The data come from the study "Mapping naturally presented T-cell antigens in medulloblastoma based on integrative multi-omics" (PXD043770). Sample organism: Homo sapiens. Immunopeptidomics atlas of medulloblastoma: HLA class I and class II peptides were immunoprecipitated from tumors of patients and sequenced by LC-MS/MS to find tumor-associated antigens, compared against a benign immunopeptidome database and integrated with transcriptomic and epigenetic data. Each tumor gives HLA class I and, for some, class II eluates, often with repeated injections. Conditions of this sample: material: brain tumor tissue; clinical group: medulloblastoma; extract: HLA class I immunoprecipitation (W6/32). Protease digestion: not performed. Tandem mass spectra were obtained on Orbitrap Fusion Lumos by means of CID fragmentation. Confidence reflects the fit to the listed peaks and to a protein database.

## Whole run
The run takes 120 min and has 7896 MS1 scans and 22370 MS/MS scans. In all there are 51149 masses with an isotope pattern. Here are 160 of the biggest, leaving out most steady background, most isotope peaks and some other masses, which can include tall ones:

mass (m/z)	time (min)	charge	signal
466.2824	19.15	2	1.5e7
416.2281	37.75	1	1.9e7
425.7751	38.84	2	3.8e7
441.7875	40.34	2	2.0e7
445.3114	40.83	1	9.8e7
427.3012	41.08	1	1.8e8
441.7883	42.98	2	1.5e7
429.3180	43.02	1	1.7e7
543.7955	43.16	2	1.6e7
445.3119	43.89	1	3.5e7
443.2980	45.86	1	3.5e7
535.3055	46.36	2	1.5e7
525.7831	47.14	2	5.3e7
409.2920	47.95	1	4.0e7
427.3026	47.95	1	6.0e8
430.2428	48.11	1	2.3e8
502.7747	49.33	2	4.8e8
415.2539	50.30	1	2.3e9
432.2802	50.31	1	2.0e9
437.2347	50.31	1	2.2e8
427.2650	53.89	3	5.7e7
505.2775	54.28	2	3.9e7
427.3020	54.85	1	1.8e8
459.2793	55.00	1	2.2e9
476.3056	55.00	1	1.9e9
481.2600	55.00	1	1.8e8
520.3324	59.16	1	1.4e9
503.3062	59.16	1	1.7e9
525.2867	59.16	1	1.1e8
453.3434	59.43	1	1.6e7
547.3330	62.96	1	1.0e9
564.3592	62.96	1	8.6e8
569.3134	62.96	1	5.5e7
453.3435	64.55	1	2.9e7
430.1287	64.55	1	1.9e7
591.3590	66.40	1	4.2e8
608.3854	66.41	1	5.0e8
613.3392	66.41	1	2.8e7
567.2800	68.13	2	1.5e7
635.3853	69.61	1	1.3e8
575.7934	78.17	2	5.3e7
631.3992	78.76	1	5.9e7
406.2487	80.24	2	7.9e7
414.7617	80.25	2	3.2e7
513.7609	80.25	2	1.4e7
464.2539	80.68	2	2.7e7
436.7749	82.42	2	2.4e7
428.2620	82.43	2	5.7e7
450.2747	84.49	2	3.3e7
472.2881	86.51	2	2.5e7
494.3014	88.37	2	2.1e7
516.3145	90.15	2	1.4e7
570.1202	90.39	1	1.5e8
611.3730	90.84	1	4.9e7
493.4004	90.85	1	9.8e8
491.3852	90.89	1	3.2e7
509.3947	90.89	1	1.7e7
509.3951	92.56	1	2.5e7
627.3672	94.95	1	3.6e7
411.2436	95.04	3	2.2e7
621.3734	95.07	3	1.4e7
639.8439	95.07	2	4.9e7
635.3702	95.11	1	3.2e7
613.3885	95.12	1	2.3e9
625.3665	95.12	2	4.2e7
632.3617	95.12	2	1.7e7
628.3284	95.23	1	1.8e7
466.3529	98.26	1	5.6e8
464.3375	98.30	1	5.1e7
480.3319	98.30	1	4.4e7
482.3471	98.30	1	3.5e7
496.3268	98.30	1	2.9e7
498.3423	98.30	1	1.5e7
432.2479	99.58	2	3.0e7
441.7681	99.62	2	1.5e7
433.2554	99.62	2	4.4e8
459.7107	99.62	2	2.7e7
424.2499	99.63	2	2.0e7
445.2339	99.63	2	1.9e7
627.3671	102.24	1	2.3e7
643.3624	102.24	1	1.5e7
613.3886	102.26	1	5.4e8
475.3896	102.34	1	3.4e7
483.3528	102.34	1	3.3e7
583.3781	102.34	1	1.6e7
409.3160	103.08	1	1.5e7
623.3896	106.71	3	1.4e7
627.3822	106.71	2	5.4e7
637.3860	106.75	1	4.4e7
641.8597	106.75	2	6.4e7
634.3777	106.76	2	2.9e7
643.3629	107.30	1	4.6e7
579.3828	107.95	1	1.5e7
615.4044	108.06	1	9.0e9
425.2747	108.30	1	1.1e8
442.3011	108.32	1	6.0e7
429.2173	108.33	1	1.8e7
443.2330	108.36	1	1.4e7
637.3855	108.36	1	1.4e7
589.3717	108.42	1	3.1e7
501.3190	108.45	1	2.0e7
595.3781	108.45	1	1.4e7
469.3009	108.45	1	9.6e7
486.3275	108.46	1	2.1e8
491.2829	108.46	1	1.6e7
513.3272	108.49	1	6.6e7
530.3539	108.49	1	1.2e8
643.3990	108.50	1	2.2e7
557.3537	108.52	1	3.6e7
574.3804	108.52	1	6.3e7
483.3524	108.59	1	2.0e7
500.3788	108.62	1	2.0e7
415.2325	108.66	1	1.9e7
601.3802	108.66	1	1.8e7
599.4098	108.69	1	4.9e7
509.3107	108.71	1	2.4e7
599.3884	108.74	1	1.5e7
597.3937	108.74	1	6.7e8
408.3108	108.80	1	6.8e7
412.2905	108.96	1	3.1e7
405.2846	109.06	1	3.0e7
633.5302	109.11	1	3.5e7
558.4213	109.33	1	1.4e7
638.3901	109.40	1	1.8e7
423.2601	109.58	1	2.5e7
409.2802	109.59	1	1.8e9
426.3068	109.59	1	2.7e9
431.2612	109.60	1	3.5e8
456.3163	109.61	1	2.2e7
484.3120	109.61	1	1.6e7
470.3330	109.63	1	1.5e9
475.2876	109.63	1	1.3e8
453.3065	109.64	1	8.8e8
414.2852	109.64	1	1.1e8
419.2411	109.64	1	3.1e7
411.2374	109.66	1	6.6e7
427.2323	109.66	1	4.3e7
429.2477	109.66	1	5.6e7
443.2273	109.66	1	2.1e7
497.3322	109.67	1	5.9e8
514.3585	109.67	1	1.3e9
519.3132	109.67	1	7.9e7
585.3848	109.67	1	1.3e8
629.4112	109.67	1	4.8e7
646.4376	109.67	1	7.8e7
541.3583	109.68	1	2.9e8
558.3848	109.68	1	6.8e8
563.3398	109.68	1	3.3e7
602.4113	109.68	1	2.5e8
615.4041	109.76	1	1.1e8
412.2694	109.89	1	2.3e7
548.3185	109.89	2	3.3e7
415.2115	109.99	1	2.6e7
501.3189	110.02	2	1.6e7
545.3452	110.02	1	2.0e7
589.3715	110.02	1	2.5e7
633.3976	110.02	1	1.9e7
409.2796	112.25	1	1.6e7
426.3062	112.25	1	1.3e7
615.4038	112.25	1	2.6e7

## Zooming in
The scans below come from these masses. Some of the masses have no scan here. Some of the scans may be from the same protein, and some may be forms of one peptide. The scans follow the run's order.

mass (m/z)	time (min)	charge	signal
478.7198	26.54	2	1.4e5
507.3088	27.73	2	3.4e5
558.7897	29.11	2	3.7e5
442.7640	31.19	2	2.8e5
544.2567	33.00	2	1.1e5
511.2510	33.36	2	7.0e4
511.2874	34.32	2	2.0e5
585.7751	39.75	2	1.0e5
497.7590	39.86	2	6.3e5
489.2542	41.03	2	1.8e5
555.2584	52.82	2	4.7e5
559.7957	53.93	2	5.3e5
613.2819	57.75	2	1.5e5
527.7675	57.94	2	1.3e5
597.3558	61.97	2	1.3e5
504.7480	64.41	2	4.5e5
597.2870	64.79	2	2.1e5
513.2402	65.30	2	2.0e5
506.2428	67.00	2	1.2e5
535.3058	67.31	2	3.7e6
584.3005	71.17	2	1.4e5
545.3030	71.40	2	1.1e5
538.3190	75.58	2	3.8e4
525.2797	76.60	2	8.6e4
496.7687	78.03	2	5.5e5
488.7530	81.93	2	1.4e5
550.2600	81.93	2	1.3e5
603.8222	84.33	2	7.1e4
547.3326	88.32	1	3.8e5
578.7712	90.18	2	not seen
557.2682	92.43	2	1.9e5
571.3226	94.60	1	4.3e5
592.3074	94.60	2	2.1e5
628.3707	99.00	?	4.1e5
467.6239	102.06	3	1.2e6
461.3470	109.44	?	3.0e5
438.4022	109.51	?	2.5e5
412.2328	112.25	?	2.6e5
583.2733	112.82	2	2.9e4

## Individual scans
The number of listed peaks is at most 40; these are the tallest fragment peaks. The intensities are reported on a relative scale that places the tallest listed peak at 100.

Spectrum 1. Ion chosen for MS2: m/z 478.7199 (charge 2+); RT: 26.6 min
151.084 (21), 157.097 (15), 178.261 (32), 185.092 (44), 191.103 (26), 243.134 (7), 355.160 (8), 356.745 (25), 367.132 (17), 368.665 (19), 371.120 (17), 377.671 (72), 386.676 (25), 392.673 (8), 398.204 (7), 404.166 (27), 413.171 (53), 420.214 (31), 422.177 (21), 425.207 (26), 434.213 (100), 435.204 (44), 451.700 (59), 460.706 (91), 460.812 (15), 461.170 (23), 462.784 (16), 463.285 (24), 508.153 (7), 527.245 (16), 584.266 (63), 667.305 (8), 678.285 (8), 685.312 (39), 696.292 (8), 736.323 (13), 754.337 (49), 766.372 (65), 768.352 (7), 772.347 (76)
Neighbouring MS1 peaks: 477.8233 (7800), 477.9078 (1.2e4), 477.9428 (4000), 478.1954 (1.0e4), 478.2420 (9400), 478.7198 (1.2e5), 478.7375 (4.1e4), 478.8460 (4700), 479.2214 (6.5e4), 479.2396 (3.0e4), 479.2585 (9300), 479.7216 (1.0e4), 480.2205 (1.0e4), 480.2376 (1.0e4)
Proposed sequence: SPSTGEHEL
ID confidence: firm
From: C-C chemokine receptor type 1 (CCR1, P32246)
Assigned peaks:
| m/z | ion |
|---|---|
| 772.347 | y7 |
| 377.671 | y7-18^2 |
| 584.266 | y5 |
| 413.171 | b8^2 |
| 754.337 | y7-18 |
| 435.204 | y8^2 |
| 185.092 | b2 |
| 685.312 | y6 |
| 404.166 | b8-18^2 |
| 386.676 | y7^2 |
| 527.245 | y4 |
| 157.097 | a2 |
| 355.160 | b4-18 |
| 667.305 | y6-18 |
| 696.292 | b7 |
| 678.285 | b7-18 |
| 243.134 | y2-18 |
| 398.204 | y3 |

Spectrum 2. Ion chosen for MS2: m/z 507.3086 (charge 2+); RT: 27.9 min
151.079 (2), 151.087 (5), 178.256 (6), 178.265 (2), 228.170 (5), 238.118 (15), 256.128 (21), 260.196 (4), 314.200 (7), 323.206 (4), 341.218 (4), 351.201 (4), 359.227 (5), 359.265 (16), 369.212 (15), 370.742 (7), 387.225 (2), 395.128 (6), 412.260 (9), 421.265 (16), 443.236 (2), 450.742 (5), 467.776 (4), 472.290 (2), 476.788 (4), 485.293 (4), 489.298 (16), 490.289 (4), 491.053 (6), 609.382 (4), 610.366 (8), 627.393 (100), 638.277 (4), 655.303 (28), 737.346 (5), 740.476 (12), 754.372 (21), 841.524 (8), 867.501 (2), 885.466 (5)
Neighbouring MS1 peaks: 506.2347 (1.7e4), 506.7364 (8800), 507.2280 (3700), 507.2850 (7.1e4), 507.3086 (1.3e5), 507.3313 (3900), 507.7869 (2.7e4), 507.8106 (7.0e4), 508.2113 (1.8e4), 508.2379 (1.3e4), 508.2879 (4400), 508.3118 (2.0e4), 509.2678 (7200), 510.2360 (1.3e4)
Proposed sequence: ATTLPIRNK
ID confidence: firm
From: Ankyrin repeat domain-containing protein 17 (ANKRD17, O75179)
Assigned peaks:
| m/z | ion |
|---|---|
| 627.393 | y5 |
| 256.128 | b3-18 |
| 421.265 | y7^2 |
| 369.212 | b4-18 |
| 740.476 | y6 |
| 412.260 | y7-18^2 |
| 610.366 | y5-17 |
| 841.524 | y7 |
| 314.200 | y5^2 |
| 370.742 | y6^2 |
| 359.227 | a4 |
| 387.225 | b4 |
| 867.501 | b8 |

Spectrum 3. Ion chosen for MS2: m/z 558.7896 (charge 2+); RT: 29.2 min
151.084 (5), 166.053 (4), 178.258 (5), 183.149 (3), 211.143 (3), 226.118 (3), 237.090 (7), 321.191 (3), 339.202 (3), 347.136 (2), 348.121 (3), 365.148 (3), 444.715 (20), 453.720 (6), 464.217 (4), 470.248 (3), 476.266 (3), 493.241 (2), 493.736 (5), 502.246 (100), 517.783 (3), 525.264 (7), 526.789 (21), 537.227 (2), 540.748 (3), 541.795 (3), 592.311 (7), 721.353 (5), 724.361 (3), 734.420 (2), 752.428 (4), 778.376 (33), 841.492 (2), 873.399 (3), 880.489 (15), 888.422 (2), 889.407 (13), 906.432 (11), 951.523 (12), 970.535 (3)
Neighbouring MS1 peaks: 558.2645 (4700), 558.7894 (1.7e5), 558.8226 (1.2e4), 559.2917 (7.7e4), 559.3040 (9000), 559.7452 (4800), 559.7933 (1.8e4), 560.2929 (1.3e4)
Proposed sequence: LPQGEKVQAM[+15.9949]
ID confidence: firm
From: Glutamine synthetase (GLUL, P15104)
Assigned peaks:
| m/z | ion |
|---|---|
| 502.246 | y9^2 |
| 778.376 | y7 |
| 526.789 | parent-64^2 |
| 444.715 | y8-18^2 |
| 880.489 | b8 |
| 889.407 | y8-17 |
| 951.523 | b9 |
| 906.432 | y8 |
| 237.090 | y2 |
| 592.311 | y5 |
| 525.264 | b5 |
| 453.720 | y8^2 |
| 493.736 | y9-17^2 |
| 721.353 | y6 |
| 166.053 | y1 |
| 464.217 | y4 |
| 752.428 | b7 |
| 183.149 | a2 |
| 321.191 | b3-18 |
| 339.202 | b3 |
| 226.118 | int PQ |
| 348.121 | y3-17 |
| 476.266 | b9^2 |
| 211.143 | b2 |
| 365.148 | y3 |
| 470.248 | y9-64^2 |
| 347.136 | y3-18 |
| 734.420 | b7-18 |
| 888.422 | y8-18 |
| 493.241 | y9-18^2 |

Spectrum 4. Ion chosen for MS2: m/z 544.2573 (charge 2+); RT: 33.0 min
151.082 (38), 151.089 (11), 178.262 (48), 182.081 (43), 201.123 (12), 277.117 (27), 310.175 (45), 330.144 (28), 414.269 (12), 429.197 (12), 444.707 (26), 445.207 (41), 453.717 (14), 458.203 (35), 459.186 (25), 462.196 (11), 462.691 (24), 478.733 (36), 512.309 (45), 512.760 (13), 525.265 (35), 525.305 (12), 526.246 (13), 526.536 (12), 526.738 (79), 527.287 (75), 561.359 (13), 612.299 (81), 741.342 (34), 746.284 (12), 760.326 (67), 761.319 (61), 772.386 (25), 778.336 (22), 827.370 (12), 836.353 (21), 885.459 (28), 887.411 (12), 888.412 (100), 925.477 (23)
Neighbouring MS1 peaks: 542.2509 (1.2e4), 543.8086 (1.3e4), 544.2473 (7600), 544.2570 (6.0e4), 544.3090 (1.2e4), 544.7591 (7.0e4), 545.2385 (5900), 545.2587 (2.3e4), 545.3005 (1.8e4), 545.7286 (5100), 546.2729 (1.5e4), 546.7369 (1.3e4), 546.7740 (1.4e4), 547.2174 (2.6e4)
Proposed sequence: QAFESSQKY
ID confidence: firm
From: Protein yippee-like 3 (YPEL3, P61236)
Assigned peaks:
| m/z | ion |
|---|---|
| 888.412 | y7 |
| 612.299 | y5 |
| 760.326 | b7-18 |
| 761.319 | b7-17 |
| 310.175 | y2 |
| 182.081 | y1 |
| 445.207 | b8-17^2 |
| 458.203 | b4-18 |
| 525.265 | y4 |
| 741.342 | y6 |
| 330.144 | b3-17 |
| 277.117 | int FE |
| 444.707 | y7^2 |
| 459.186 | b4-17 |
| 778.336 | b7 |
| 453.717 | b8^2 |

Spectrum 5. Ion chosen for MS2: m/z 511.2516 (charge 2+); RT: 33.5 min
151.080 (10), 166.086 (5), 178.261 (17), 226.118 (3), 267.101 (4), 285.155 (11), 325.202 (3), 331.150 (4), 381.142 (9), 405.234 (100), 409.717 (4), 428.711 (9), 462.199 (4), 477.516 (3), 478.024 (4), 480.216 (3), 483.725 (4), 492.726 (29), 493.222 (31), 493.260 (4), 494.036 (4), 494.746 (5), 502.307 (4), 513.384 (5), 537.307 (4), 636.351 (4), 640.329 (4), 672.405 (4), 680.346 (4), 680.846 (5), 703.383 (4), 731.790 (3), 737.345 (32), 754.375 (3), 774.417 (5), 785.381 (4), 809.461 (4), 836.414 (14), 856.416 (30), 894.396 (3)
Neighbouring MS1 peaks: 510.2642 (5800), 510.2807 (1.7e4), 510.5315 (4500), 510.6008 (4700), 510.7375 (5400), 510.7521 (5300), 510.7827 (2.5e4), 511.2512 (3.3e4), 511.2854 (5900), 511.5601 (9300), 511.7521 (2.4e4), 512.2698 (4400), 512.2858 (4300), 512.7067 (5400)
Proposed sequence: NAVEENKAF
ID confidence: firm
From: Nuclear receptor-interacting protein 1 (NRIP1, P48552)
Assigned peaks:
| m/z | ion |
|---|---|
| 737.345 | y6 |
| 856.416 | b8 |
| 836.414 | y7 |
| 285.155 | b3 |
| 428.711 | b8^2 |
| 166.086 | y1 |
| 785.381 | b7 |

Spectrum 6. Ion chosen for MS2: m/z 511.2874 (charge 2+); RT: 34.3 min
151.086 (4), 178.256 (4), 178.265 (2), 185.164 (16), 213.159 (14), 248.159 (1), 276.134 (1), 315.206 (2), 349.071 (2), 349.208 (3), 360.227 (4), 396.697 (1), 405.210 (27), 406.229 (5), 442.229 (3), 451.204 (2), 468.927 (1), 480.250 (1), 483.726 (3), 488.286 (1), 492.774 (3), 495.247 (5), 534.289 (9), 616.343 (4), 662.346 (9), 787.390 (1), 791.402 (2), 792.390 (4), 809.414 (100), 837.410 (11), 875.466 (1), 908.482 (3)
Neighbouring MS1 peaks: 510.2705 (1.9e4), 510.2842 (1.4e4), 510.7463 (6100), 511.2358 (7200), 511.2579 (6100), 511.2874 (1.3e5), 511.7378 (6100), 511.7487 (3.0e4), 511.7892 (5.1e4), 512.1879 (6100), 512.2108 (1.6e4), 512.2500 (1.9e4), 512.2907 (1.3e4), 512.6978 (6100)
Proposed sequence: IVFQQGTTK
ID confidence: firm
From: Beta-sarcoglycan (SGCB, Q16585)
Assigned peaks:
| m/z | ion |
|---|---|
| 809.414 | y7 |
| 405.210 | y7^2 |
| 185.164 | a2 |
| 213.159 | b2 |
| 662.346 | y6 |
| 534.289 | y5 |
| 406.229 | y4 |
| 360.227 | b3 |
| 616.343 | b5 |
| 792.390 | y7-17 |
| 349.208 | y3 |
| 908.482 | y8 |
| 791.402 | y7-18 |
| 488.286 | b4 |
| 396.697 | y7-17^2 |
| 276.134 | int FQ |
| 875.466 | b8 |
| 248.159 | y2 |

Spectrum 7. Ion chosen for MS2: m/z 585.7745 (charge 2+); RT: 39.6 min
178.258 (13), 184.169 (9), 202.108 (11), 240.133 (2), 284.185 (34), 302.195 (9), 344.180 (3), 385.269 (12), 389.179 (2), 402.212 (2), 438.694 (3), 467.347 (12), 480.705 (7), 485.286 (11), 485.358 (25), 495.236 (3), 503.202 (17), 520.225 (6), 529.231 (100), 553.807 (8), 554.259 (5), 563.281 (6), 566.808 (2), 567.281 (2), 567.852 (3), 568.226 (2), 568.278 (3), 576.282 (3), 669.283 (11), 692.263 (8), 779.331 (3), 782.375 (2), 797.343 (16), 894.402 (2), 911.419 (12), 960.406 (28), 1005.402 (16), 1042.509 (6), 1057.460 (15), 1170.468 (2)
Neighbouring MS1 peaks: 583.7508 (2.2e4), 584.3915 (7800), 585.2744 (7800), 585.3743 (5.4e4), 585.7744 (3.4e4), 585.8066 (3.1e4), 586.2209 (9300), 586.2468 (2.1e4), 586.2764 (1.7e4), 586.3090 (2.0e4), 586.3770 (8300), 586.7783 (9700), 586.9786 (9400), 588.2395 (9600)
Proposed sequence: IPYQDRESY
ID confidence: firm
From: Zinc finger protein 106 (ZNF106, Q9H2Y7)
Assigned peaks:
| m/z | ion |
|---|---|
| 529.231 | y8^2 |
| 960.406 | y7 |
| 797.343 | y6 |
| 1057.460 | y8 |
| 669.283 | y5 |
| 480.705 | y7^2 |
| 520.225 | y8-18^2 |
| 554.259 | y4 |
| 495.236 | b8^2 |
| 779.331 | y6-18 |
| 389.179 | int PYQ |

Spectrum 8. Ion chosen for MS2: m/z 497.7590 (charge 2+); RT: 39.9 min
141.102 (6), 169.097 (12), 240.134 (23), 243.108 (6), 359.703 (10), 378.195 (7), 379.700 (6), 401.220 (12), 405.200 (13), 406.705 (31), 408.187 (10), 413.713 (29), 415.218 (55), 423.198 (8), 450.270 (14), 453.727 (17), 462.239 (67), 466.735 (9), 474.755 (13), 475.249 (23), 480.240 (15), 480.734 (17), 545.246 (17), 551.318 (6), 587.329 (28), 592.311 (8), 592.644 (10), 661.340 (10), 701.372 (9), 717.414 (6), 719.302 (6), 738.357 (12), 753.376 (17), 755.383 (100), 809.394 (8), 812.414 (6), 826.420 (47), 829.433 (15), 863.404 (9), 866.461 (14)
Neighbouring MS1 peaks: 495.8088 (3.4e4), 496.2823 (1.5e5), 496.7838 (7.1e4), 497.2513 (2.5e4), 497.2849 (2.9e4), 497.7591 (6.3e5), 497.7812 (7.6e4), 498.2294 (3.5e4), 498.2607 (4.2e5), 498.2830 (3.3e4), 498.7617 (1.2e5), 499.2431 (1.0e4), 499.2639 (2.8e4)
Proposed sequence: APAPIHNQF
ID confidence: firm
From: Homocysteine-responsive endoplasmic reticulum-resident ubiquitin-like domain member 1 protein (HERPUD1, Q15011)
Assigned peaks:
| m/z | ion |
|---|---|
| 755.383 | y6 |
| 462.239 | y8^2 |
| 415.218 | b8^2 |
| 826.420 | y7 |
| 406.705 | b8-17^2 |
| 413.713 | y7^2 |
| 587.329 | b6 |
| 240.134 | b3 |
| 453.727 | y8-17^2 |
| 545.246 | y4 |
| 829.433 | b8 |
| 450.270 | b5 |
| 405.200 | y7-17^2 |
| 738.357 | y6-17 |
| 169.097 | b2 |
| 408.187 | y3 |
| 701.372 | b7 |
| 809.394 | y7-17 |
| 378.195 | y6^2 |
| 141.102 | a2 |
| 243.108 | int NQ |

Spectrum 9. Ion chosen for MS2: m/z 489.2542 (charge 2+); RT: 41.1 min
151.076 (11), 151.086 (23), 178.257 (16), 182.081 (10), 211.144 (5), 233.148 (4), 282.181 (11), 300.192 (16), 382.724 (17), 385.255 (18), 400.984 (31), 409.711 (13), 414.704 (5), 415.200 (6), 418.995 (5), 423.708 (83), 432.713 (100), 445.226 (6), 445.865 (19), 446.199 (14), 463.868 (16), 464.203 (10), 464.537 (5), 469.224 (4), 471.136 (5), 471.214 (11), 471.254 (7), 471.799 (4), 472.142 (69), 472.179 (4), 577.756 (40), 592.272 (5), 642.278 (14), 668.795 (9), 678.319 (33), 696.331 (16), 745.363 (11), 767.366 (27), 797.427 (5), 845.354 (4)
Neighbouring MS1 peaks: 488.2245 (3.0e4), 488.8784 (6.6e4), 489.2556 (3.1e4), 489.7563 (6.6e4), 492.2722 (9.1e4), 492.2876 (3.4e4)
Proposed sequence: LPAPNHDTL
ID confidence: good
From: Rho GTPase-activating protein 27 (ARHGAP27, Q6ZUM4)
Assigned peaks:
| m/z | ion |
|---|---|
| 432.713 | y8^2 |
| 423.708 | b8^2 |
| 678.319 | y6-18 |
| 767.366 | y7 |
| 696.331 | y6 |
| 745.363 | b7 |
| 282.181 | b3 |
| 211.144 | b2 |
| 414.704 | b8-18^2 |
| 233.148 | y2 |

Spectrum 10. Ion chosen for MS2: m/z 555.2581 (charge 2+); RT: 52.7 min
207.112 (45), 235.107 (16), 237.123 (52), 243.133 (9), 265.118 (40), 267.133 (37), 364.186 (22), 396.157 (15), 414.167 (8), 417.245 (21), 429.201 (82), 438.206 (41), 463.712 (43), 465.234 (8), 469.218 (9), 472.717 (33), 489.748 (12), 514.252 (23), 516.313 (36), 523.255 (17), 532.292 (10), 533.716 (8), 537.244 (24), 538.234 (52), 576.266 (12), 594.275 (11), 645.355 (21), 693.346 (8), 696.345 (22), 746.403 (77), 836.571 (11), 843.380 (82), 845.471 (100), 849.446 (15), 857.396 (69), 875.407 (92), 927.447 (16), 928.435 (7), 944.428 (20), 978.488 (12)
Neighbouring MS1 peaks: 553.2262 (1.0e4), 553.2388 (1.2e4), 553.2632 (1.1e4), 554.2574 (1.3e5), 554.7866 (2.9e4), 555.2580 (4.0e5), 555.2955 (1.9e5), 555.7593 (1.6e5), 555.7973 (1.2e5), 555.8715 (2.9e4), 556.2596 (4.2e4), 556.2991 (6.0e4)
Proposed sequence: AYPHNLM[+15.9949]TF
ID confidence: firm
From: Translocating chain-associated membrane protein 1 (TRAM1, Q15629)
Assigned peaks:
| m/z | ion |
|---|---|
| 875.407 | y7 |
| 429.201 | y7-18^2 |
| 843.380 | b7 |
| 857.396 | y7-18 |
| 207.112 | a2 |
| 463.712 | b8-18^2 |
| 438.206 | y7^2 |
| 267.133 | y2 |
| 472.717 | b8^2 |
| 696.345 | b6 |
| 944.428 | b8 |
| 523.255 | parent-64^2 |
| 235.107 | b2 |
| 396.157 | y3-18 |
| 469.218 | b4 |
| 414.167 | y3 |
Another precursor seems to contribute: TYVTEVREL/2 at m/z 555.30, with b2 265.118, b3 364.186, y3 417.245, b4 465.234, y4 516.313, b5 594.275, y5 645.355, b6 693.346, y6 746.403, y7 845.471, b7 849.446, b8 978.488

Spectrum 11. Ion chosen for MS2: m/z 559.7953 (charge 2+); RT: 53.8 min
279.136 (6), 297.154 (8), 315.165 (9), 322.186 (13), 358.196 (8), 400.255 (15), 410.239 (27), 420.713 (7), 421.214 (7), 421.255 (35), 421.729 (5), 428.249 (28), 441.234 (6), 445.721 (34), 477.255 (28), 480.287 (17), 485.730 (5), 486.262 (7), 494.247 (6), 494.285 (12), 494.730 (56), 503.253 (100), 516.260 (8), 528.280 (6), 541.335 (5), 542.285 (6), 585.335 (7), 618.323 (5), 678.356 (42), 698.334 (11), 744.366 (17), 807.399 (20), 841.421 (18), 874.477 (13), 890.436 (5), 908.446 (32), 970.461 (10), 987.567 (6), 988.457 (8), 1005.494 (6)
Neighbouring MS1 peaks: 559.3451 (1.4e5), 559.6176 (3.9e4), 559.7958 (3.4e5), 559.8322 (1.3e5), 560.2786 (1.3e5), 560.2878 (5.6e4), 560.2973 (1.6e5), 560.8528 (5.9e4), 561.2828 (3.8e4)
Proposed sequence: LPTEQEVRF
ID confidence: firm
From: FAD-dependent oxidoreductase domain-containing protein 2 (FOXRED2, Q8IWF2)
Assigned peaks:
| m/z | ion |
|---|---|
| 503.253 | y8^2 |
| 678.356 | y5 |
| 421.255 | y3 |
| 445.721 | y7-18^2 |
| 908.446 | y7 |
| 477.255 | b8^2 |
| 807.399 | y6 |
| 322.186 | y2 |
| 698.334 | b6 |
| 1005.494 | y8 |
| 494.247 | y8-18^2 |
| 441.234 | b4 |
| 890.436 | y7-18 |

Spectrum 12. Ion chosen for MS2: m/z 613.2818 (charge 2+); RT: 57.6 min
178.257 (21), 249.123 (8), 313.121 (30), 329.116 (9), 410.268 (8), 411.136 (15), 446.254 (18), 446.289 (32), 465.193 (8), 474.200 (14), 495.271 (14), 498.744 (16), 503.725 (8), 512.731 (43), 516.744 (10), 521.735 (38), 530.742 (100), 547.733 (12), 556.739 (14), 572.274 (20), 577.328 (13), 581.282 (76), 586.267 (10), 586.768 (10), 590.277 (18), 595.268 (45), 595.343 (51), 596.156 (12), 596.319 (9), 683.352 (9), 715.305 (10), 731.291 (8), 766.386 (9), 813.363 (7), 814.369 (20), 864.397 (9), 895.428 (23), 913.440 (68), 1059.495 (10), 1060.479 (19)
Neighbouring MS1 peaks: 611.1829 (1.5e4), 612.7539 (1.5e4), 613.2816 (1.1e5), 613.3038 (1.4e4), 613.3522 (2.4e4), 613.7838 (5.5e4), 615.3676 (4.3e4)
Proposed sequence: LPFHTSTEM[+15.9949]F
ID confidence: firm
From: Short-chain dehydrogenase/reductase 3 (DHRS3, O75911)
Assigned peaks:
| m/z | ion |
|---|---|
| 530.742 | b9^2 |
| 581.282 | parent-64^2 |
| 913.440 | b8 |
| 521.735 | b9-18^2 |
| 313.121 | y2 |
| 895.428 | b8-18 |
| 1060.479 | b9 |
| 495.271 | b4 |
| 556.739 | y9^2 |
| 547.733 | y9-18^2 |
| 596.319 | b5 |
| 766.386 | b7-18 |
| 683.352 | b6 |
| 731.291 | y6 |
| 249.123 | y2-64 |

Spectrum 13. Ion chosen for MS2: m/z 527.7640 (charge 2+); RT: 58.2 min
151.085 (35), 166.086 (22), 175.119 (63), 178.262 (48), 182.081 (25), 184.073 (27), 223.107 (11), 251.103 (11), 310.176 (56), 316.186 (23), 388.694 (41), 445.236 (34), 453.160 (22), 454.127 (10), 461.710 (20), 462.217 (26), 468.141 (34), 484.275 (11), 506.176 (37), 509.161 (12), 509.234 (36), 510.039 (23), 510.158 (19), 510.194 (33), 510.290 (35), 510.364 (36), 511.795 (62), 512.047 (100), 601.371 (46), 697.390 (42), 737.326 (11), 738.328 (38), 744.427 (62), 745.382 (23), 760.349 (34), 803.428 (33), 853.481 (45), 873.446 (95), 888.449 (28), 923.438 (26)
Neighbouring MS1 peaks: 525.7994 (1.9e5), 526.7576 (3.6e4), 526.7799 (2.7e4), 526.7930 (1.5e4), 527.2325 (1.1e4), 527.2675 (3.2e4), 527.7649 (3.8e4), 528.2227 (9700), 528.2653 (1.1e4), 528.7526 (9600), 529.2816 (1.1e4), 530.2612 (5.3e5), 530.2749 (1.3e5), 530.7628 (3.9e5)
Proposed sequence: APAGTTFVQY
ID confidence: tentative
From: RNA-binding protein 38 (RBM38, Q9H0Z9), if the peptide is right
Assigned peaks:
| m/z | ion |
|---|---|
| 873.446 | b9 |
| 151.085 | b2-18 |
| 182.081 | y1 |
| 745.382 | b8 |

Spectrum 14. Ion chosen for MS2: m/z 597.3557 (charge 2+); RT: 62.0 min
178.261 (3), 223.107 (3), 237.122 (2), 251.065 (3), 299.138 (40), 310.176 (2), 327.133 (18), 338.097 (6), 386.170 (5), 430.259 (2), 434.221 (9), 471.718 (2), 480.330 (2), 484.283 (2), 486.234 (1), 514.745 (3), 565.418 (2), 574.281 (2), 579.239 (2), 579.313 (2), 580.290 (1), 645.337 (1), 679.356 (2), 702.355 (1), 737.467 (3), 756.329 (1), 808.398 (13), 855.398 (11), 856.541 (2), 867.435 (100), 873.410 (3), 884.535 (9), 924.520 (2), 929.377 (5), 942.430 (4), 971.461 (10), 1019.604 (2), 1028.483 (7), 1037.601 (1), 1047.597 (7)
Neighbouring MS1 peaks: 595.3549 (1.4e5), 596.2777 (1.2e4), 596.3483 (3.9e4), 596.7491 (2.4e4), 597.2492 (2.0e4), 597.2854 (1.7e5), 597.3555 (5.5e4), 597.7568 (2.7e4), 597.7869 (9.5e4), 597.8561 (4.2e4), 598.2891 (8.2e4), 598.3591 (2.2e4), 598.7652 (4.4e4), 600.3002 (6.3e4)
Proposed sequence: RLPLISGFYK
ID confidence: good
From: DNA-dependent protein kinase catalytic subunit (PRKDC, P78527)
Assigned peaks:
| m/z | ion |
|---|---|
| 884.535 | b8 |
| 1047.597 | b9 |
| 737.467 | b7 |
| 1019.604 | y9-18 |
| 856.541 | a8 |
| 310.176 | y2 |
| 924.520 | y8 |
| 480.330 | b4 |
| 1037.601 | y9 |
Another precursor seems to contribute: YYPRVEYGF/2 at m/z 597.29, with y2 223.107, b2 327.133, y3 386.170, b4 580.290, b5 679.356, b6 808.398, y7 867.435, b7 971.461, b8 1028.483

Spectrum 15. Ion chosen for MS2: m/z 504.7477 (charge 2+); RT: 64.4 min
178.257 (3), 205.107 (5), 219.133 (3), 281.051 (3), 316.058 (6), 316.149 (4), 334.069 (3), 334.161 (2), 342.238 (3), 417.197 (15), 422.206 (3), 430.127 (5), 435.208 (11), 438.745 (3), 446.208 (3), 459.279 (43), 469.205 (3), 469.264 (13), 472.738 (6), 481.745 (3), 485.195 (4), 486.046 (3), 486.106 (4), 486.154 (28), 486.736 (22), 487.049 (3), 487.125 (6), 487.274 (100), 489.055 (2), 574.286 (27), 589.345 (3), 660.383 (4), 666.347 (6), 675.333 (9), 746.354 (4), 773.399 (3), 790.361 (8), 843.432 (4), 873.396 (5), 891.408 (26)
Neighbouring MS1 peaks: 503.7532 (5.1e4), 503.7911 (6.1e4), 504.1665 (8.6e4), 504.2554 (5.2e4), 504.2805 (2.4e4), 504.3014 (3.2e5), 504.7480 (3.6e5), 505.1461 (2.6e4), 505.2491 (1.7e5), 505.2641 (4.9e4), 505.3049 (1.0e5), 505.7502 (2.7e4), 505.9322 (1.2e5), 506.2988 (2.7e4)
Proposed sequence: FPSEITDTV
ID confidence: firm
From: Serine/threonine-protein kinase WNK1 (WNK1, Q9H4A3)
Assigned peaks:
| m/z | ion |
|---|---|
| 574.286 | b5 |
| 891.408 | b8 |
| 417.197 | y4-18 |
| 435.208 | y4 |
| 675.333 | b6 |
| 790.361 | b7 |
| 873.396 | b8-18 |
| 316.149 | y3-18 |
| 746.354 | y7-18 |
| 219.133 | y2 |
| 334.161 | y3 |

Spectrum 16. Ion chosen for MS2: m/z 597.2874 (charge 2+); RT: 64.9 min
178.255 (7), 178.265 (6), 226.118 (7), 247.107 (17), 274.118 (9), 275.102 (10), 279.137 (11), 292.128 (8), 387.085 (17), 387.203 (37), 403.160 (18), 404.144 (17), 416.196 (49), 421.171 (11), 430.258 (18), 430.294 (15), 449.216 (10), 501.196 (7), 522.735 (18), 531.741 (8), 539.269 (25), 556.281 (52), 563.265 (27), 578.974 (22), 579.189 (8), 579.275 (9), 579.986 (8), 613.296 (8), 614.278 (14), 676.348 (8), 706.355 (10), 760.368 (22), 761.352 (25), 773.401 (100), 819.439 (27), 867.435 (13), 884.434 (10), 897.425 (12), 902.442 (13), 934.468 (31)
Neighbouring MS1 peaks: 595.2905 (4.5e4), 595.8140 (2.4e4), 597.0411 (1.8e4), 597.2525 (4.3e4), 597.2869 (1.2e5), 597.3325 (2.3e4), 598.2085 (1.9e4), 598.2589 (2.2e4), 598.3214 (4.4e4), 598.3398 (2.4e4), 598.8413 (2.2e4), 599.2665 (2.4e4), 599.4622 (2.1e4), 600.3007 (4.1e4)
Proposed sequence: QYEPLFHM[+15.9949]L
ID confidence: firm
From: Phosphatidylinositol 4,5-bisphosphate 3-kinase catalytic subunit delta isoform (PIK3CD, O00329)
Assigned peaks:
| m/z | ion |
|---|---|
| 773.401 | y6 |
| 416.196 | y3 |
| 387.203 | y6^2 |
| 563.265 | y4 |
| 761.352 | b6-17 |
| 760.368 | b6-18 |
| 403.160 | b3-18 |
| 522.735 | b8-18^2 |
| 404.144 | b3-17 |
| 614.278 | b5-17 |
| 902.442 | y7 |
| 897.425 | b7-18 |
| 279.137 | y2 |
| 421.171 | b3 |
| 275.102 | b2-17 |
| 884.434 | y7-18 |
| 449.216 | b7-18^2 |
| 274.118 | b2-18 |
| 676.348 | y5 |
| 531.741 | b8^2 |
| 292.128 | b2 |
| 613.296 | b5-18 |
| 501.196 | b4-17 |

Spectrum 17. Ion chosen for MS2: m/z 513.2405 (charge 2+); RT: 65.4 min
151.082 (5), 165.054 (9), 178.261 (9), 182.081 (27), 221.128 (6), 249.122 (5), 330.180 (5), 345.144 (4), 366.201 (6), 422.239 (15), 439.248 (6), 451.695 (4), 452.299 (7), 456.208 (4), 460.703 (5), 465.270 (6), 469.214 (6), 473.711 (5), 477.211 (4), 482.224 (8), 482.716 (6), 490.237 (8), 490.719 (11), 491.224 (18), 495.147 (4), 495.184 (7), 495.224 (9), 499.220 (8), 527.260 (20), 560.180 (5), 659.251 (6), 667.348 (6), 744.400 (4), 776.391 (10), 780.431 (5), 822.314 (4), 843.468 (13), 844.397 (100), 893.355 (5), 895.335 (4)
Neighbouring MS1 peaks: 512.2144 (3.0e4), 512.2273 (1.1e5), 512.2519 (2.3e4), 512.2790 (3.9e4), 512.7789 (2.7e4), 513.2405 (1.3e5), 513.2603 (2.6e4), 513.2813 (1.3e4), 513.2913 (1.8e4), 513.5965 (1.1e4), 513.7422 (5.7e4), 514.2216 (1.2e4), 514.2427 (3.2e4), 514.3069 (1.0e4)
Proposed sequence: FPGPQGPYY
ID confidence: good
From: Glutamine synthetase (GLUL, P15104)
Assigned peaks:
| m/z | ion |
|---|---|
| 844.397 | b8 |
| 182.081 | y1 |
| 527.260 | b5 |
| 499.220 | y4 |
| 345.144 | y2 |

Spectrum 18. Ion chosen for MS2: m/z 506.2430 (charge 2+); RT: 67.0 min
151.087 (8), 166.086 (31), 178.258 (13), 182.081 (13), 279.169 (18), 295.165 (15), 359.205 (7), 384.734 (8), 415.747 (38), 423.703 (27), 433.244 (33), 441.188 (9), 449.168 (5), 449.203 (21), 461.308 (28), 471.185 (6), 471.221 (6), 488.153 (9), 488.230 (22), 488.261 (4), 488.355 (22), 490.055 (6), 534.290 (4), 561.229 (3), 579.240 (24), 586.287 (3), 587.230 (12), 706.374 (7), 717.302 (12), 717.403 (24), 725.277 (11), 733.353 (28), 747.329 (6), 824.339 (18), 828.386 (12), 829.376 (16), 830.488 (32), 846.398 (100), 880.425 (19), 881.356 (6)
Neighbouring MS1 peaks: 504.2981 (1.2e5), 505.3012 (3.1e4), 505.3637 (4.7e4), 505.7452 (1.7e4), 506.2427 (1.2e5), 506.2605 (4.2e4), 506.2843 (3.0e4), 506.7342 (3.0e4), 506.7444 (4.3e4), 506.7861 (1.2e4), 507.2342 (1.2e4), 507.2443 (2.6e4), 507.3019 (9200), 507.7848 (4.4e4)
Proposed sequence: EFNSTPAVF
ID confidence: firm
From: Nardilysin (NRDC, O43847)
Assigned peaks:
| m/z | ion |
|---|---|
| 846.398 | b8 |
| 433.244 | y4 |
| 166.086 | y1 |
| 579.240 | b5 |
| 829.376 | b8-17 |
| 828.386 | b8-18 |
| 747.329 | b7 |
| 534.290 | y5 |
| 561.229 | b5-18 |

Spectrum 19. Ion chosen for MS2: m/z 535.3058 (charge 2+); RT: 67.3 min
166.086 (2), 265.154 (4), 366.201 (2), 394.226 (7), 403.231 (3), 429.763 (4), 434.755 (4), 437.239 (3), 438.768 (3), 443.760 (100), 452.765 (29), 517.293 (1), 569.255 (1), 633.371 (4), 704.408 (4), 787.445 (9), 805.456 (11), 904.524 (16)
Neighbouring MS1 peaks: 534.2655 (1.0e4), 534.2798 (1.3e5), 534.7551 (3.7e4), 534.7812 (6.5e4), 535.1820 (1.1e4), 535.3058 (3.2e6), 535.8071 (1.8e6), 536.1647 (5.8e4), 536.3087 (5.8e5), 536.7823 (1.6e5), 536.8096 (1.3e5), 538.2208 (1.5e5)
Proposed sequence: RYLTVATVF
ID confidence: firm
From: Tubulin beta-3 chain (TUBB3, Q13509) (or a close relative)
Assigned peaks:
| m/z | ion |
|---|---|
| 443.760 | b8-18^2 |
| 452.765 | b8^2 |
| 904.524 | b8 |
| 805.456 | b7 |
| 787.445 | b7-18 |
| 394.226 | b7-18^2 |
| 704.408 | b6 |
| 633.371 | b5 |
| 265.154 | y2 |
| 403.231 | b7^2 |
| 437.239 | y4 |
| 166.086 | y1 |
| 366.201 | y3 |

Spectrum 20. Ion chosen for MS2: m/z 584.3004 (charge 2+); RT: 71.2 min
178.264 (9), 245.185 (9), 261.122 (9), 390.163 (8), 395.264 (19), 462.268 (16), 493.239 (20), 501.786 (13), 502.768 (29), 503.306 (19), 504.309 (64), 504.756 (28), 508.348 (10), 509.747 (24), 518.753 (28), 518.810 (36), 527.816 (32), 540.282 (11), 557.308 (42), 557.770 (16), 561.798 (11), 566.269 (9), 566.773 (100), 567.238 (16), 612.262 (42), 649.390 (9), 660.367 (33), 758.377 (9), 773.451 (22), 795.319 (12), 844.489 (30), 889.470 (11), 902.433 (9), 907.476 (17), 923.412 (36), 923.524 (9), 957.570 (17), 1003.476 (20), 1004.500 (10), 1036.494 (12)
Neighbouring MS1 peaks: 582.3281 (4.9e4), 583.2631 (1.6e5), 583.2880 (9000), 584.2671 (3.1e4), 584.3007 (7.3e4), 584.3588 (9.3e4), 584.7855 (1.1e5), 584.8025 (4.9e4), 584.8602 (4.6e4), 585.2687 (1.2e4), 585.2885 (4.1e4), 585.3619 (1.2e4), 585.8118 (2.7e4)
Proposed sequence: YPEEFEKLL
ID confidence: firm
From: TPR and ankyrin repeat-containing protein 1 (TRANK1, O15050)
Assigned peaks:
| m/z | ion |
|---|---|
| 923.412 | b7 |
| 502.768 | y8^2 |
| 518.753 | b8^2 |
| 509.747 | b8-18^2 |
| 907.476 | y7 |
| 795.319 | b6 |
| 1036.494 | b8 |
| 889.470 | y7-18 |
| 245.185 | y2 |
| 261.122 | b2 |
| 649.390 | y5 |
| 390.163 | b3 |
Another precursor seems to contribute: QPFAIGGSGSTF/2 at m/z 584.79, with b5 557.308, y7 612.262, b8 758.377, b10 902.433, b11 1003.476

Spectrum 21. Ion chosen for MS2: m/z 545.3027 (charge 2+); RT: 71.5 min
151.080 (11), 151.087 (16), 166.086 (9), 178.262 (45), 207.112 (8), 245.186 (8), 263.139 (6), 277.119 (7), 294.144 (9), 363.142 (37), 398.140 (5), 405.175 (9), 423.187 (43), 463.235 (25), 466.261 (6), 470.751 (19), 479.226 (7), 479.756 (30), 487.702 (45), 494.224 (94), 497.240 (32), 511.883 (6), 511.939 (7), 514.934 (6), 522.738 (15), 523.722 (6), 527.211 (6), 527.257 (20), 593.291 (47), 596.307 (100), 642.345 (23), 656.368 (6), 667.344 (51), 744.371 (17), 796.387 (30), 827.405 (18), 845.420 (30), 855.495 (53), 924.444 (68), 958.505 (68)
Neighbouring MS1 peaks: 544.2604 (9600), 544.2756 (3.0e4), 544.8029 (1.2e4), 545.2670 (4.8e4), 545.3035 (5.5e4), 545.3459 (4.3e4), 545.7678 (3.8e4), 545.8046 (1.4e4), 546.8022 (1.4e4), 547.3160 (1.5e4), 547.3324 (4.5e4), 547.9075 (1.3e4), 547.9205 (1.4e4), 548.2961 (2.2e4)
Proposed sequence: AYAKFYTLL
ID confidence: firm
From: DENN domain-containing protein 4C (DENND4C, Q5VZ89)
Assigned peaks:
| m/z | ion |
|---|---|
| 958.505 | b8 |
| 855.495 | y7 |
| 845.420 | b7 |
| 479.756 | b8^2 |
| 470.751 | b8-18^2 |
| 827.405 | b7-18 |
| 744.371 | b6 |
| 207.112 | a2 |
| 245.186 | y2 |
| 656.368 | y5 |
Another precursor seems to contribute: IYGYVAEQF/2 at m/z 545.27, with y1 166.086, y2 294.144, y3 423.187, y4 494.224, b4 497.240, y5 593.291, b5 596.307, b6 667.344, b7 796.387, b8 924.444

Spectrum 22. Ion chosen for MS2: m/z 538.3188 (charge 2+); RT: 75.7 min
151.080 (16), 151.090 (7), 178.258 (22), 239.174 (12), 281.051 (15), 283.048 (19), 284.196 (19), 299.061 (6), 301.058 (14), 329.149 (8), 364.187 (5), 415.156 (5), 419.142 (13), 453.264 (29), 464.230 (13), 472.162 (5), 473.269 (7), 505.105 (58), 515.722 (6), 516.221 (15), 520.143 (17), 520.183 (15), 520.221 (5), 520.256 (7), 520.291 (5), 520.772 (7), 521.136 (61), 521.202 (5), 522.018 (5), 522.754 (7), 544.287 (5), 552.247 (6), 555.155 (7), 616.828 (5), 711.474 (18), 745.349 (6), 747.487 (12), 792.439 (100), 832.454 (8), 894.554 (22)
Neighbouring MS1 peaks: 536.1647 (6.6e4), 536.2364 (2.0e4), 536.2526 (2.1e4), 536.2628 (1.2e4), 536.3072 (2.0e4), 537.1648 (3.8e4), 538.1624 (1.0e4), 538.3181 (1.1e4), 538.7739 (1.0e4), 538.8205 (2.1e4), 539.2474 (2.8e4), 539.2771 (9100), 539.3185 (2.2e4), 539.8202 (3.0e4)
Proposed sequence: GLLPRPIFY
ID confidence: firm
From: E3 ubiquitin-protein ligase TRIM56 (TRIM56, Q9BRZ2)
Assigned peaks:
| m/z | ion |
|---|---|
| 792.439 | y6 |
| 453.264 | y7^2 |
| 894.554 | b8 |
| 284.196 | b3 |
| 747.487 | b7 |
| 329.149 | y2 |

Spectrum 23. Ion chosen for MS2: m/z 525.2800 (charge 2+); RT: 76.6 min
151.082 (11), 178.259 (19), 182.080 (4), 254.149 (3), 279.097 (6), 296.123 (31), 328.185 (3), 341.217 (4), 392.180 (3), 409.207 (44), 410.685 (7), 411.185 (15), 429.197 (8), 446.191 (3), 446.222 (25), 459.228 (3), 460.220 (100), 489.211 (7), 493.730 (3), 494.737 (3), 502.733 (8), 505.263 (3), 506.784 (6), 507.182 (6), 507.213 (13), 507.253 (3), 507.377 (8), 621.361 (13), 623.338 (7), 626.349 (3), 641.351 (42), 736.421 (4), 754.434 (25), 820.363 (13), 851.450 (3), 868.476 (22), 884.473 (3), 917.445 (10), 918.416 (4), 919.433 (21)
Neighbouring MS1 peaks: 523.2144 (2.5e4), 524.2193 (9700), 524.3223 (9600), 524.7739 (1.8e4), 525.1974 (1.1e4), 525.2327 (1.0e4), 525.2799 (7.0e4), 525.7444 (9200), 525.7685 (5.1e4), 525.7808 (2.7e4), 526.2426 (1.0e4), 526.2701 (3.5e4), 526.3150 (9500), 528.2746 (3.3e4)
Proposed sequence: EAVEVLLNY
ID confidence: firm
From: Influenza virus NS1A-binding protein (IVNS1ABP, Q9Y6Y0)
Assigned peaks:
| m/z | ion |
|---|---|
| 409.207 | y3 |
| 641.351 | b6 |
| 296.123 | y2 |
| 754.434 | b7 |
| 868.476 | b8 |
| 411.185 | b4-18 |
| 621.361 | y5 |
| 429.197 | b4 |
| 623.338 | b6-18 |
| 279.097 | y2-17 |
| 182.080 | y1 |
| 341.217 | int LLN |
| 736.421 | b7-18 |
| 851.450 | b8-17 |
| 505.263 | y4-17 |
| 392.180 | y3-17 |
| 328.185 | int VEV |

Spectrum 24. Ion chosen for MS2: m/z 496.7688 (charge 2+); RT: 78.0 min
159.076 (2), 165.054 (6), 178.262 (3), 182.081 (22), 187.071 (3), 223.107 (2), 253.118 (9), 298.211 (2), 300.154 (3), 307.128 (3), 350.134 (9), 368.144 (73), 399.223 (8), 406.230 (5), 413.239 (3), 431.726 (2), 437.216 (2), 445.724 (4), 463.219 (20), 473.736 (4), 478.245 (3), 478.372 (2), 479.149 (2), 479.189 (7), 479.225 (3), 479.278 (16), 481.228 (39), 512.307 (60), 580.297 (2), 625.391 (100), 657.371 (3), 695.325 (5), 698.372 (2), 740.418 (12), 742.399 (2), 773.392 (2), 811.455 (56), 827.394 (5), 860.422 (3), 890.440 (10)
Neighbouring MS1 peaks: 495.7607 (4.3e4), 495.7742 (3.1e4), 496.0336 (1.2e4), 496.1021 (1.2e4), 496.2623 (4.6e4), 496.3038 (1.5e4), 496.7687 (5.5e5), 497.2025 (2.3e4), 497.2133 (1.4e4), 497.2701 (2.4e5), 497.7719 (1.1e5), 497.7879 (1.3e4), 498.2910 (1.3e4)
Proposed sequence: IAIDVIDAY
ID confidence: firm
From: Ataxin-10 (ATXN10, Q9UBB4)
Assigned peaks:
| m/z | ion |
|---|---|
| 625.391 | b6 |
| 368.144 | y3 |
| 512.307 | b5 |
| 811.455 | b8 |
| 481.228 | y4 |
| 182.081 | y1 |
| 463.219 | y4-18 |
| 740.418 | b7 |
| 253.118 | y2 |
| 350.134 | y3-18 |
| 399.223 | int AIDV |
| 695.325 | y6 |
| 300.154 | int AID |
| 187.071 | int DA |
| 413.239 | b4 |
| 580.297 | y5 |
| 159.076 | int DA-28 |
| 298.211 | b3 |

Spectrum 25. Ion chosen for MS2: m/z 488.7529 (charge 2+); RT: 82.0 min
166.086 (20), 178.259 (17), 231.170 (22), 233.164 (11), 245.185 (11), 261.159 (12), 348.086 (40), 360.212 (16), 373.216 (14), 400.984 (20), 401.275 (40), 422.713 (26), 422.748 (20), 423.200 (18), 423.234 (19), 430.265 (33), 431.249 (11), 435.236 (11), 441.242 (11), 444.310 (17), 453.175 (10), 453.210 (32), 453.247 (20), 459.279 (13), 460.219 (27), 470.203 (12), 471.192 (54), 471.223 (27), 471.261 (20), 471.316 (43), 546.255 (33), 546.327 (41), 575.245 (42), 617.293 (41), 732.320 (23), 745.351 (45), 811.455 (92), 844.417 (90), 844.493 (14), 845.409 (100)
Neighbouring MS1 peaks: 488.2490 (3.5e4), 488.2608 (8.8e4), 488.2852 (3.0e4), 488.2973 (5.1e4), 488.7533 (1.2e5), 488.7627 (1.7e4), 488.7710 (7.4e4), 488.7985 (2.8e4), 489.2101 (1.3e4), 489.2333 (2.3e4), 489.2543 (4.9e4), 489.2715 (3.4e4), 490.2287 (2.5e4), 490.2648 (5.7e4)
Proposed sequence: YADPVADLL
ID confidence: firm
From: Carboxy-terminal domain RNA polymerase II polypeptide A small phosphatase 1 (CTDSP1, Q9GZU7) (or a close relative)
Assigned peaks:
| m/z | ion |
|---|---|
| 845.409 | b8 |
| 617.293 | b6 |
| 546.255 | b5 |
| 732.320 | b7 |
| 360.212 | y3 |
| 431.249 | y4 |
| 245.185 | y2 |

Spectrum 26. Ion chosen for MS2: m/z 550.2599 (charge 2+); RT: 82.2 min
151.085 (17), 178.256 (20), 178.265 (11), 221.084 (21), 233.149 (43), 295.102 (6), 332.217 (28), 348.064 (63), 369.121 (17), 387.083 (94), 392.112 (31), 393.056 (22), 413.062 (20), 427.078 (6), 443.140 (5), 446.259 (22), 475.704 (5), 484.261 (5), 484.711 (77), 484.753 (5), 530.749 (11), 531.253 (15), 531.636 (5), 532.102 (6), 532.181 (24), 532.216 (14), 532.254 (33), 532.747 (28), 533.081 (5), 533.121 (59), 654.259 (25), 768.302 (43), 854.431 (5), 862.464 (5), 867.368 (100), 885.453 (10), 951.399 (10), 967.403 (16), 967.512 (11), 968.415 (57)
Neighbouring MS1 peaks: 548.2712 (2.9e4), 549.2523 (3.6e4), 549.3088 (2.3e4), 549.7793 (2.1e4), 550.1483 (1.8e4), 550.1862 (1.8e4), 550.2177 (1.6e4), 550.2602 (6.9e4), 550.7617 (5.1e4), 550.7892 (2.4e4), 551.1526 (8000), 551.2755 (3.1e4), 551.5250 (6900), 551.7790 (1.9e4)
Proposed sequence: FPM[+15.9949]DFNVTL
ID confidence: firm
From: Interferon gamma receptor 2 (IFNGR2, P38484)
Assigned peaks:
| m/z | ion |
|---|---|
| 867.368 | b7 |
| 968.415 | b8 |
| 768.302 | b6 |
| 233.149 | y2 |
| 332.217 | y3 |
| 654.259 | b5 |
| 446.259 | y4 |

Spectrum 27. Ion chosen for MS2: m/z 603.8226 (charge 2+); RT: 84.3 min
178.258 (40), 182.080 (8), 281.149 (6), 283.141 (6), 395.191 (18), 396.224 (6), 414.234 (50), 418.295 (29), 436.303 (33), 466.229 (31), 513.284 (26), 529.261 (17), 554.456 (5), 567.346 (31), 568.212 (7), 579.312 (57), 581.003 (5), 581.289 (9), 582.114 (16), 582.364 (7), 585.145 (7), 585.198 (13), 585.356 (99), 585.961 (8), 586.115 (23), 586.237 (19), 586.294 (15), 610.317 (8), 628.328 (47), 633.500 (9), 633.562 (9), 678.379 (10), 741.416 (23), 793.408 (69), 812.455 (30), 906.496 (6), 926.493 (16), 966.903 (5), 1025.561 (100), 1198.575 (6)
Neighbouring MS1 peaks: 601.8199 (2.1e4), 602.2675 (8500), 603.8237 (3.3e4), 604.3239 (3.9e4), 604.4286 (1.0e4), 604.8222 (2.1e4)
Proposed sequence: SAAALDVLANVY
ID confidence: firm
From: Transportin-1 (TNPO1, Q92973)
Assigned peaks:
| m/z | ion |
|---|---|
| 1025.561 | b11 |
| 793.408 | y7 |
| 579.312 | y5 |
| 414.234 | b5 |
| 628.328 | b7 |
| 466.229 | y4 |
| 812.455 | b9 |
| 741.416 | b8 |
| 395.191 | y3 |
| 529.261 | b6 |
| 926.493 | b10 |
| 678.379 | y6 |
| 610.317 | b7-18 |
| 182.080 | y1 |
| 396.224 | b5-18 |
| 906.496 | y8 |
| 283.141 | b4-18 |
| 281.149 | y2 |

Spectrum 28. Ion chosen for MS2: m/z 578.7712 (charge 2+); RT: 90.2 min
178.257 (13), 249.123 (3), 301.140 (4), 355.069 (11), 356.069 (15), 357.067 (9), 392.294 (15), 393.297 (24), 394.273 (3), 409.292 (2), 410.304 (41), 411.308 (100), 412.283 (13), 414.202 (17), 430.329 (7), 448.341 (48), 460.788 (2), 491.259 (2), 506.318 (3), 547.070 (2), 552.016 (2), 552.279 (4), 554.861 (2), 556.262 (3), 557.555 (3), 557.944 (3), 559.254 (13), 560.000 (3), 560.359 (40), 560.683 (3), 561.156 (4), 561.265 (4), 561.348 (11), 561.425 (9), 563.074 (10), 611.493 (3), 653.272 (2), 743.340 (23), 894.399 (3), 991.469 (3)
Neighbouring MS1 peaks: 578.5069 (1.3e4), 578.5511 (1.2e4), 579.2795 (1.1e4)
Proposed sequence: VYPGYYFTF
ID confidence: tentative
Runners-up: VPGYYYFTF, tentative
The fragments do not clearly separate these candidates.
From: Membrane-bound glycerophospholipid O-acyltransferase 1 (MBOAT1, Q6ZNC8), if the peptide is right
Assigned peaks under the best match:
| m/z | ion |
|---|---|
| 743.340 | b6 |
| 414.202 | y3 |
| 559.254 | y4-18 |
| 991.469 | b8 |
| 894.399 | y7 |
| 249.123 | y2-18 |

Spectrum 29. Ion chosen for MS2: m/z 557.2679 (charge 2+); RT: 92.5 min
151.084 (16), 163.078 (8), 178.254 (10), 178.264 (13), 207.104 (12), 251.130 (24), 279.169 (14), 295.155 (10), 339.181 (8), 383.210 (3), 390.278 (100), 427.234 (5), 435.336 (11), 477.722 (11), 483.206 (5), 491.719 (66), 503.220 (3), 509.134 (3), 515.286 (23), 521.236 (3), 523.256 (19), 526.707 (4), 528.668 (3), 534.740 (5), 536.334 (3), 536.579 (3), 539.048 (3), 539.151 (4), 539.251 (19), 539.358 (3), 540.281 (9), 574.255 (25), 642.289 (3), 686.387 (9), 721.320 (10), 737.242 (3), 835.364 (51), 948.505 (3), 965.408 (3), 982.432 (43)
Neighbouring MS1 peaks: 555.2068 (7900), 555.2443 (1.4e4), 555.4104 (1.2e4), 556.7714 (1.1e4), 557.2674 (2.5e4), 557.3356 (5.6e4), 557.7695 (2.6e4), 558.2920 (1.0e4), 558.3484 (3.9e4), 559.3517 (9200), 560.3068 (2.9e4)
Proposed sequence: M[+15.9949]PSEIFNFL
ID confidence: firm
From: Alpha-2,8-sialyltransferase 8E (ST8SIA5, O15466)
Assigned peaks:
| m/z | ion |
|---|---|
| 835.364 | b7 |
| 982.432 | b8 |
| 574.255 | b5 |
| 523.256 | y4-17 |
| 279.169 | y2 |
| 721.320 | b6 |
| 540.281 | y4 |
| 965.408 | b8-17 |

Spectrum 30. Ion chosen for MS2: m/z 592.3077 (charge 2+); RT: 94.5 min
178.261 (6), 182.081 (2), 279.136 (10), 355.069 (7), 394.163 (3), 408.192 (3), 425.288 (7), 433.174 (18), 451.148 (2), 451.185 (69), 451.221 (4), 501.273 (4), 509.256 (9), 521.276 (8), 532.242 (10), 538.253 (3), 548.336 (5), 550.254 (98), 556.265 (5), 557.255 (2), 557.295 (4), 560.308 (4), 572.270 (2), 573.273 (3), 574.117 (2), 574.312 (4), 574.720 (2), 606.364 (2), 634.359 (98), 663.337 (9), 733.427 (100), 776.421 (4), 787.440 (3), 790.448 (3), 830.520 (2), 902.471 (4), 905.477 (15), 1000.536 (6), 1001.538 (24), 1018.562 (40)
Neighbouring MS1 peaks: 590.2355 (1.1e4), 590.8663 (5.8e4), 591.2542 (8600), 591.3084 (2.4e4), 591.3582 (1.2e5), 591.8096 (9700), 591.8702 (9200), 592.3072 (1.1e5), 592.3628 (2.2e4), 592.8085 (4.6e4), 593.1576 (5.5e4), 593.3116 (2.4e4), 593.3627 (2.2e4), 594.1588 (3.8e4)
Proposed sequence: YPFLLVGDLM[+15.9949]
ID confidence: firm
From: Mitochondrial carrier homolog 1 (MTCH1, Q9NZJ7)
Assigned peaks:
| m/z | ion |
|---|---|
| 733.427 | b6 |
| 550.254 | y5 |
| 634.359 | b5 |
| 451.185 | y4 |
| 1018.562 | b9 |
| 433.174 | y4-18 |
| 905.477 | b8 |
| 532.242 | y5-18 |
| 279.136 | y2 |
| 663.337 | y6 |
| 521.276 | b4 |
| 776.421 | y7 |
| 560.308 | parent-64^2 |
| 408.192 | b3 |
| 790.448 | b7 |
| 394.163 | y3 |
| 606.364 | a5 |

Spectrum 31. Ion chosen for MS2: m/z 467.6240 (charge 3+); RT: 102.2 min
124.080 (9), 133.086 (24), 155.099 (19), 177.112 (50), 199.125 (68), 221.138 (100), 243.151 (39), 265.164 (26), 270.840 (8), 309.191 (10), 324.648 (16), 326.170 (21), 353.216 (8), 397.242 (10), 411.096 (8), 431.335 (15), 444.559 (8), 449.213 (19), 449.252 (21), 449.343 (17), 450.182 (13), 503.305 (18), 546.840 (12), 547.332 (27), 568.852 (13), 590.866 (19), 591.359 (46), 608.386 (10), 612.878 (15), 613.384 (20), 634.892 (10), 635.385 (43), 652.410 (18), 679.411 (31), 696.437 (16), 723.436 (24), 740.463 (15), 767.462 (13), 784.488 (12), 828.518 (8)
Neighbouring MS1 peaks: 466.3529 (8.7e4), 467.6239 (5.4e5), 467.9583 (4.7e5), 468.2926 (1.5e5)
Proposed sequence: none found

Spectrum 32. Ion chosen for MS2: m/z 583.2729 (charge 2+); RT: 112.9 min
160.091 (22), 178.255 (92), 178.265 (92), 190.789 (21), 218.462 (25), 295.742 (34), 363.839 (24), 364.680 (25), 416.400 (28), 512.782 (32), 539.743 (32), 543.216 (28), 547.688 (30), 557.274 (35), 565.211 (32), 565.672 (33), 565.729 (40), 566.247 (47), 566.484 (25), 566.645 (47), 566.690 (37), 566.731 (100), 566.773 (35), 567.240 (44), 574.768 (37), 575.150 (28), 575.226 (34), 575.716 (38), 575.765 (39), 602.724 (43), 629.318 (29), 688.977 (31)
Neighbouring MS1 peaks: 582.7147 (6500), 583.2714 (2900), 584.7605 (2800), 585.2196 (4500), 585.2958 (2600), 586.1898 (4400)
Proposed sequence: unidentified

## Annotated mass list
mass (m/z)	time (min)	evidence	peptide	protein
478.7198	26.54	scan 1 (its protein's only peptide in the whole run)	SPSTGEHEL	CCR1 (rests on one peptide)
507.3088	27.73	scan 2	ATTLPIRNK	ANKRD17
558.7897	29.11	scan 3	LPQGEKVQAM[+15.9949]	GLUL
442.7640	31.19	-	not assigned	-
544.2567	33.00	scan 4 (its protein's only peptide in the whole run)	QAFESSQKY	YPEL3 (rests on one peptide)
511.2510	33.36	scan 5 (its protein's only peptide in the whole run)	NAVEENKAF	NRIP1 (rests on one peptide)
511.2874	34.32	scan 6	IVFQQGTTK	SGCB
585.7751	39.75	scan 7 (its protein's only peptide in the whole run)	IPYQDRESY	ZNF106 (rests on one peptide)
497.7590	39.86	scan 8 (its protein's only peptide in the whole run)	APAPIHNQF	HERPUD1 (rests on one peptide)
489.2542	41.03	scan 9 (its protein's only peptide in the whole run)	LPAPNHDTL	ARHGAP27 (rests on one peptide)
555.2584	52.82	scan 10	AYPHNLM[+15.9949]TF	TRAM1
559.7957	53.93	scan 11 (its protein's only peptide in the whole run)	LPTEQEVRF	FOXRED2 (rests on one peptide)
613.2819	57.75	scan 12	LPFHTSTEM[+15.9949]F	DHRS3
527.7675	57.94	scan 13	APAGTTFVQY (uncertain)	RBM38, if the peptide is right
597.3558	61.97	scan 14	RLPLISGFYK	PRKDC
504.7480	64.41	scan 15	FPSEITDTV	WNK1
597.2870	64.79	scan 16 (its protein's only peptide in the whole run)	QYEPLFHM[+15.9949]L	PIK3CD (rests on one peptide)
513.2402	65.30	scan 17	FPGPQGPYY	GLUL
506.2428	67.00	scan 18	EFNSTPAVF	NRDC
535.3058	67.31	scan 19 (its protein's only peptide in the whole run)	RYLTVATVF	TUBB3 (or a close relative) (rests on one peptide)
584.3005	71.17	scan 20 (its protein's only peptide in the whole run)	YPEEFEKLL	TRANK1 (rests on one peptide)
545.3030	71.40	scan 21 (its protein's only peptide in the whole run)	AYAKFYTLL	DENND4C (rests on one peptide)
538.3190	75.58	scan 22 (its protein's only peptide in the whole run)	GLLPRPIFY	TRIM56 (rests on one peptide)
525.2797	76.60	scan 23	EAVEVLLNY	IVNS1ABP
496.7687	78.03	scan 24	IAIDVIDAY	ATXN10
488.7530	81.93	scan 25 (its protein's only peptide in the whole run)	YADPVADLL	CTDSP1 (or a close relative) (rests on one peptide)
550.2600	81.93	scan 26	FPM[+15.9949]DFNVTL	IFNGR2
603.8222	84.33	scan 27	SAAALDVLANVY	TNPO1
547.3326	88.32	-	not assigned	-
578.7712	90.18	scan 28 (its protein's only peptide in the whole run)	VYPGYYFTF (uncertain)	MBOAT1, if the peptide is right (rests on one peptide)
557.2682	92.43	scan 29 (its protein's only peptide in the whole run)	M[+15.9949]PSEIFNFL	ST8SIA5 (rests on one peptide)
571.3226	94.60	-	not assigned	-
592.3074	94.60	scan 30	YPFLLVGDLM[+15.9949]	MTCH1
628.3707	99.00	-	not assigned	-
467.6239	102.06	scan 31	likely a PEG-type polymer or detergent, in a series 44.026 Da apart in neutral mass	-
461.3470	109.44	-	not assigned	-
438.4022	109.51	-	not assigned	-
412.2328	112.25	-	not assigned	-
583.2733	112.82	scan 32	not assigned	-

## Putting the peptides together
- Scans 3 and 17: 2 peptides of Glutamine synthetase (GLUL, P15104). These scans cover residues 20-29 and 154-162 of its 373 residues.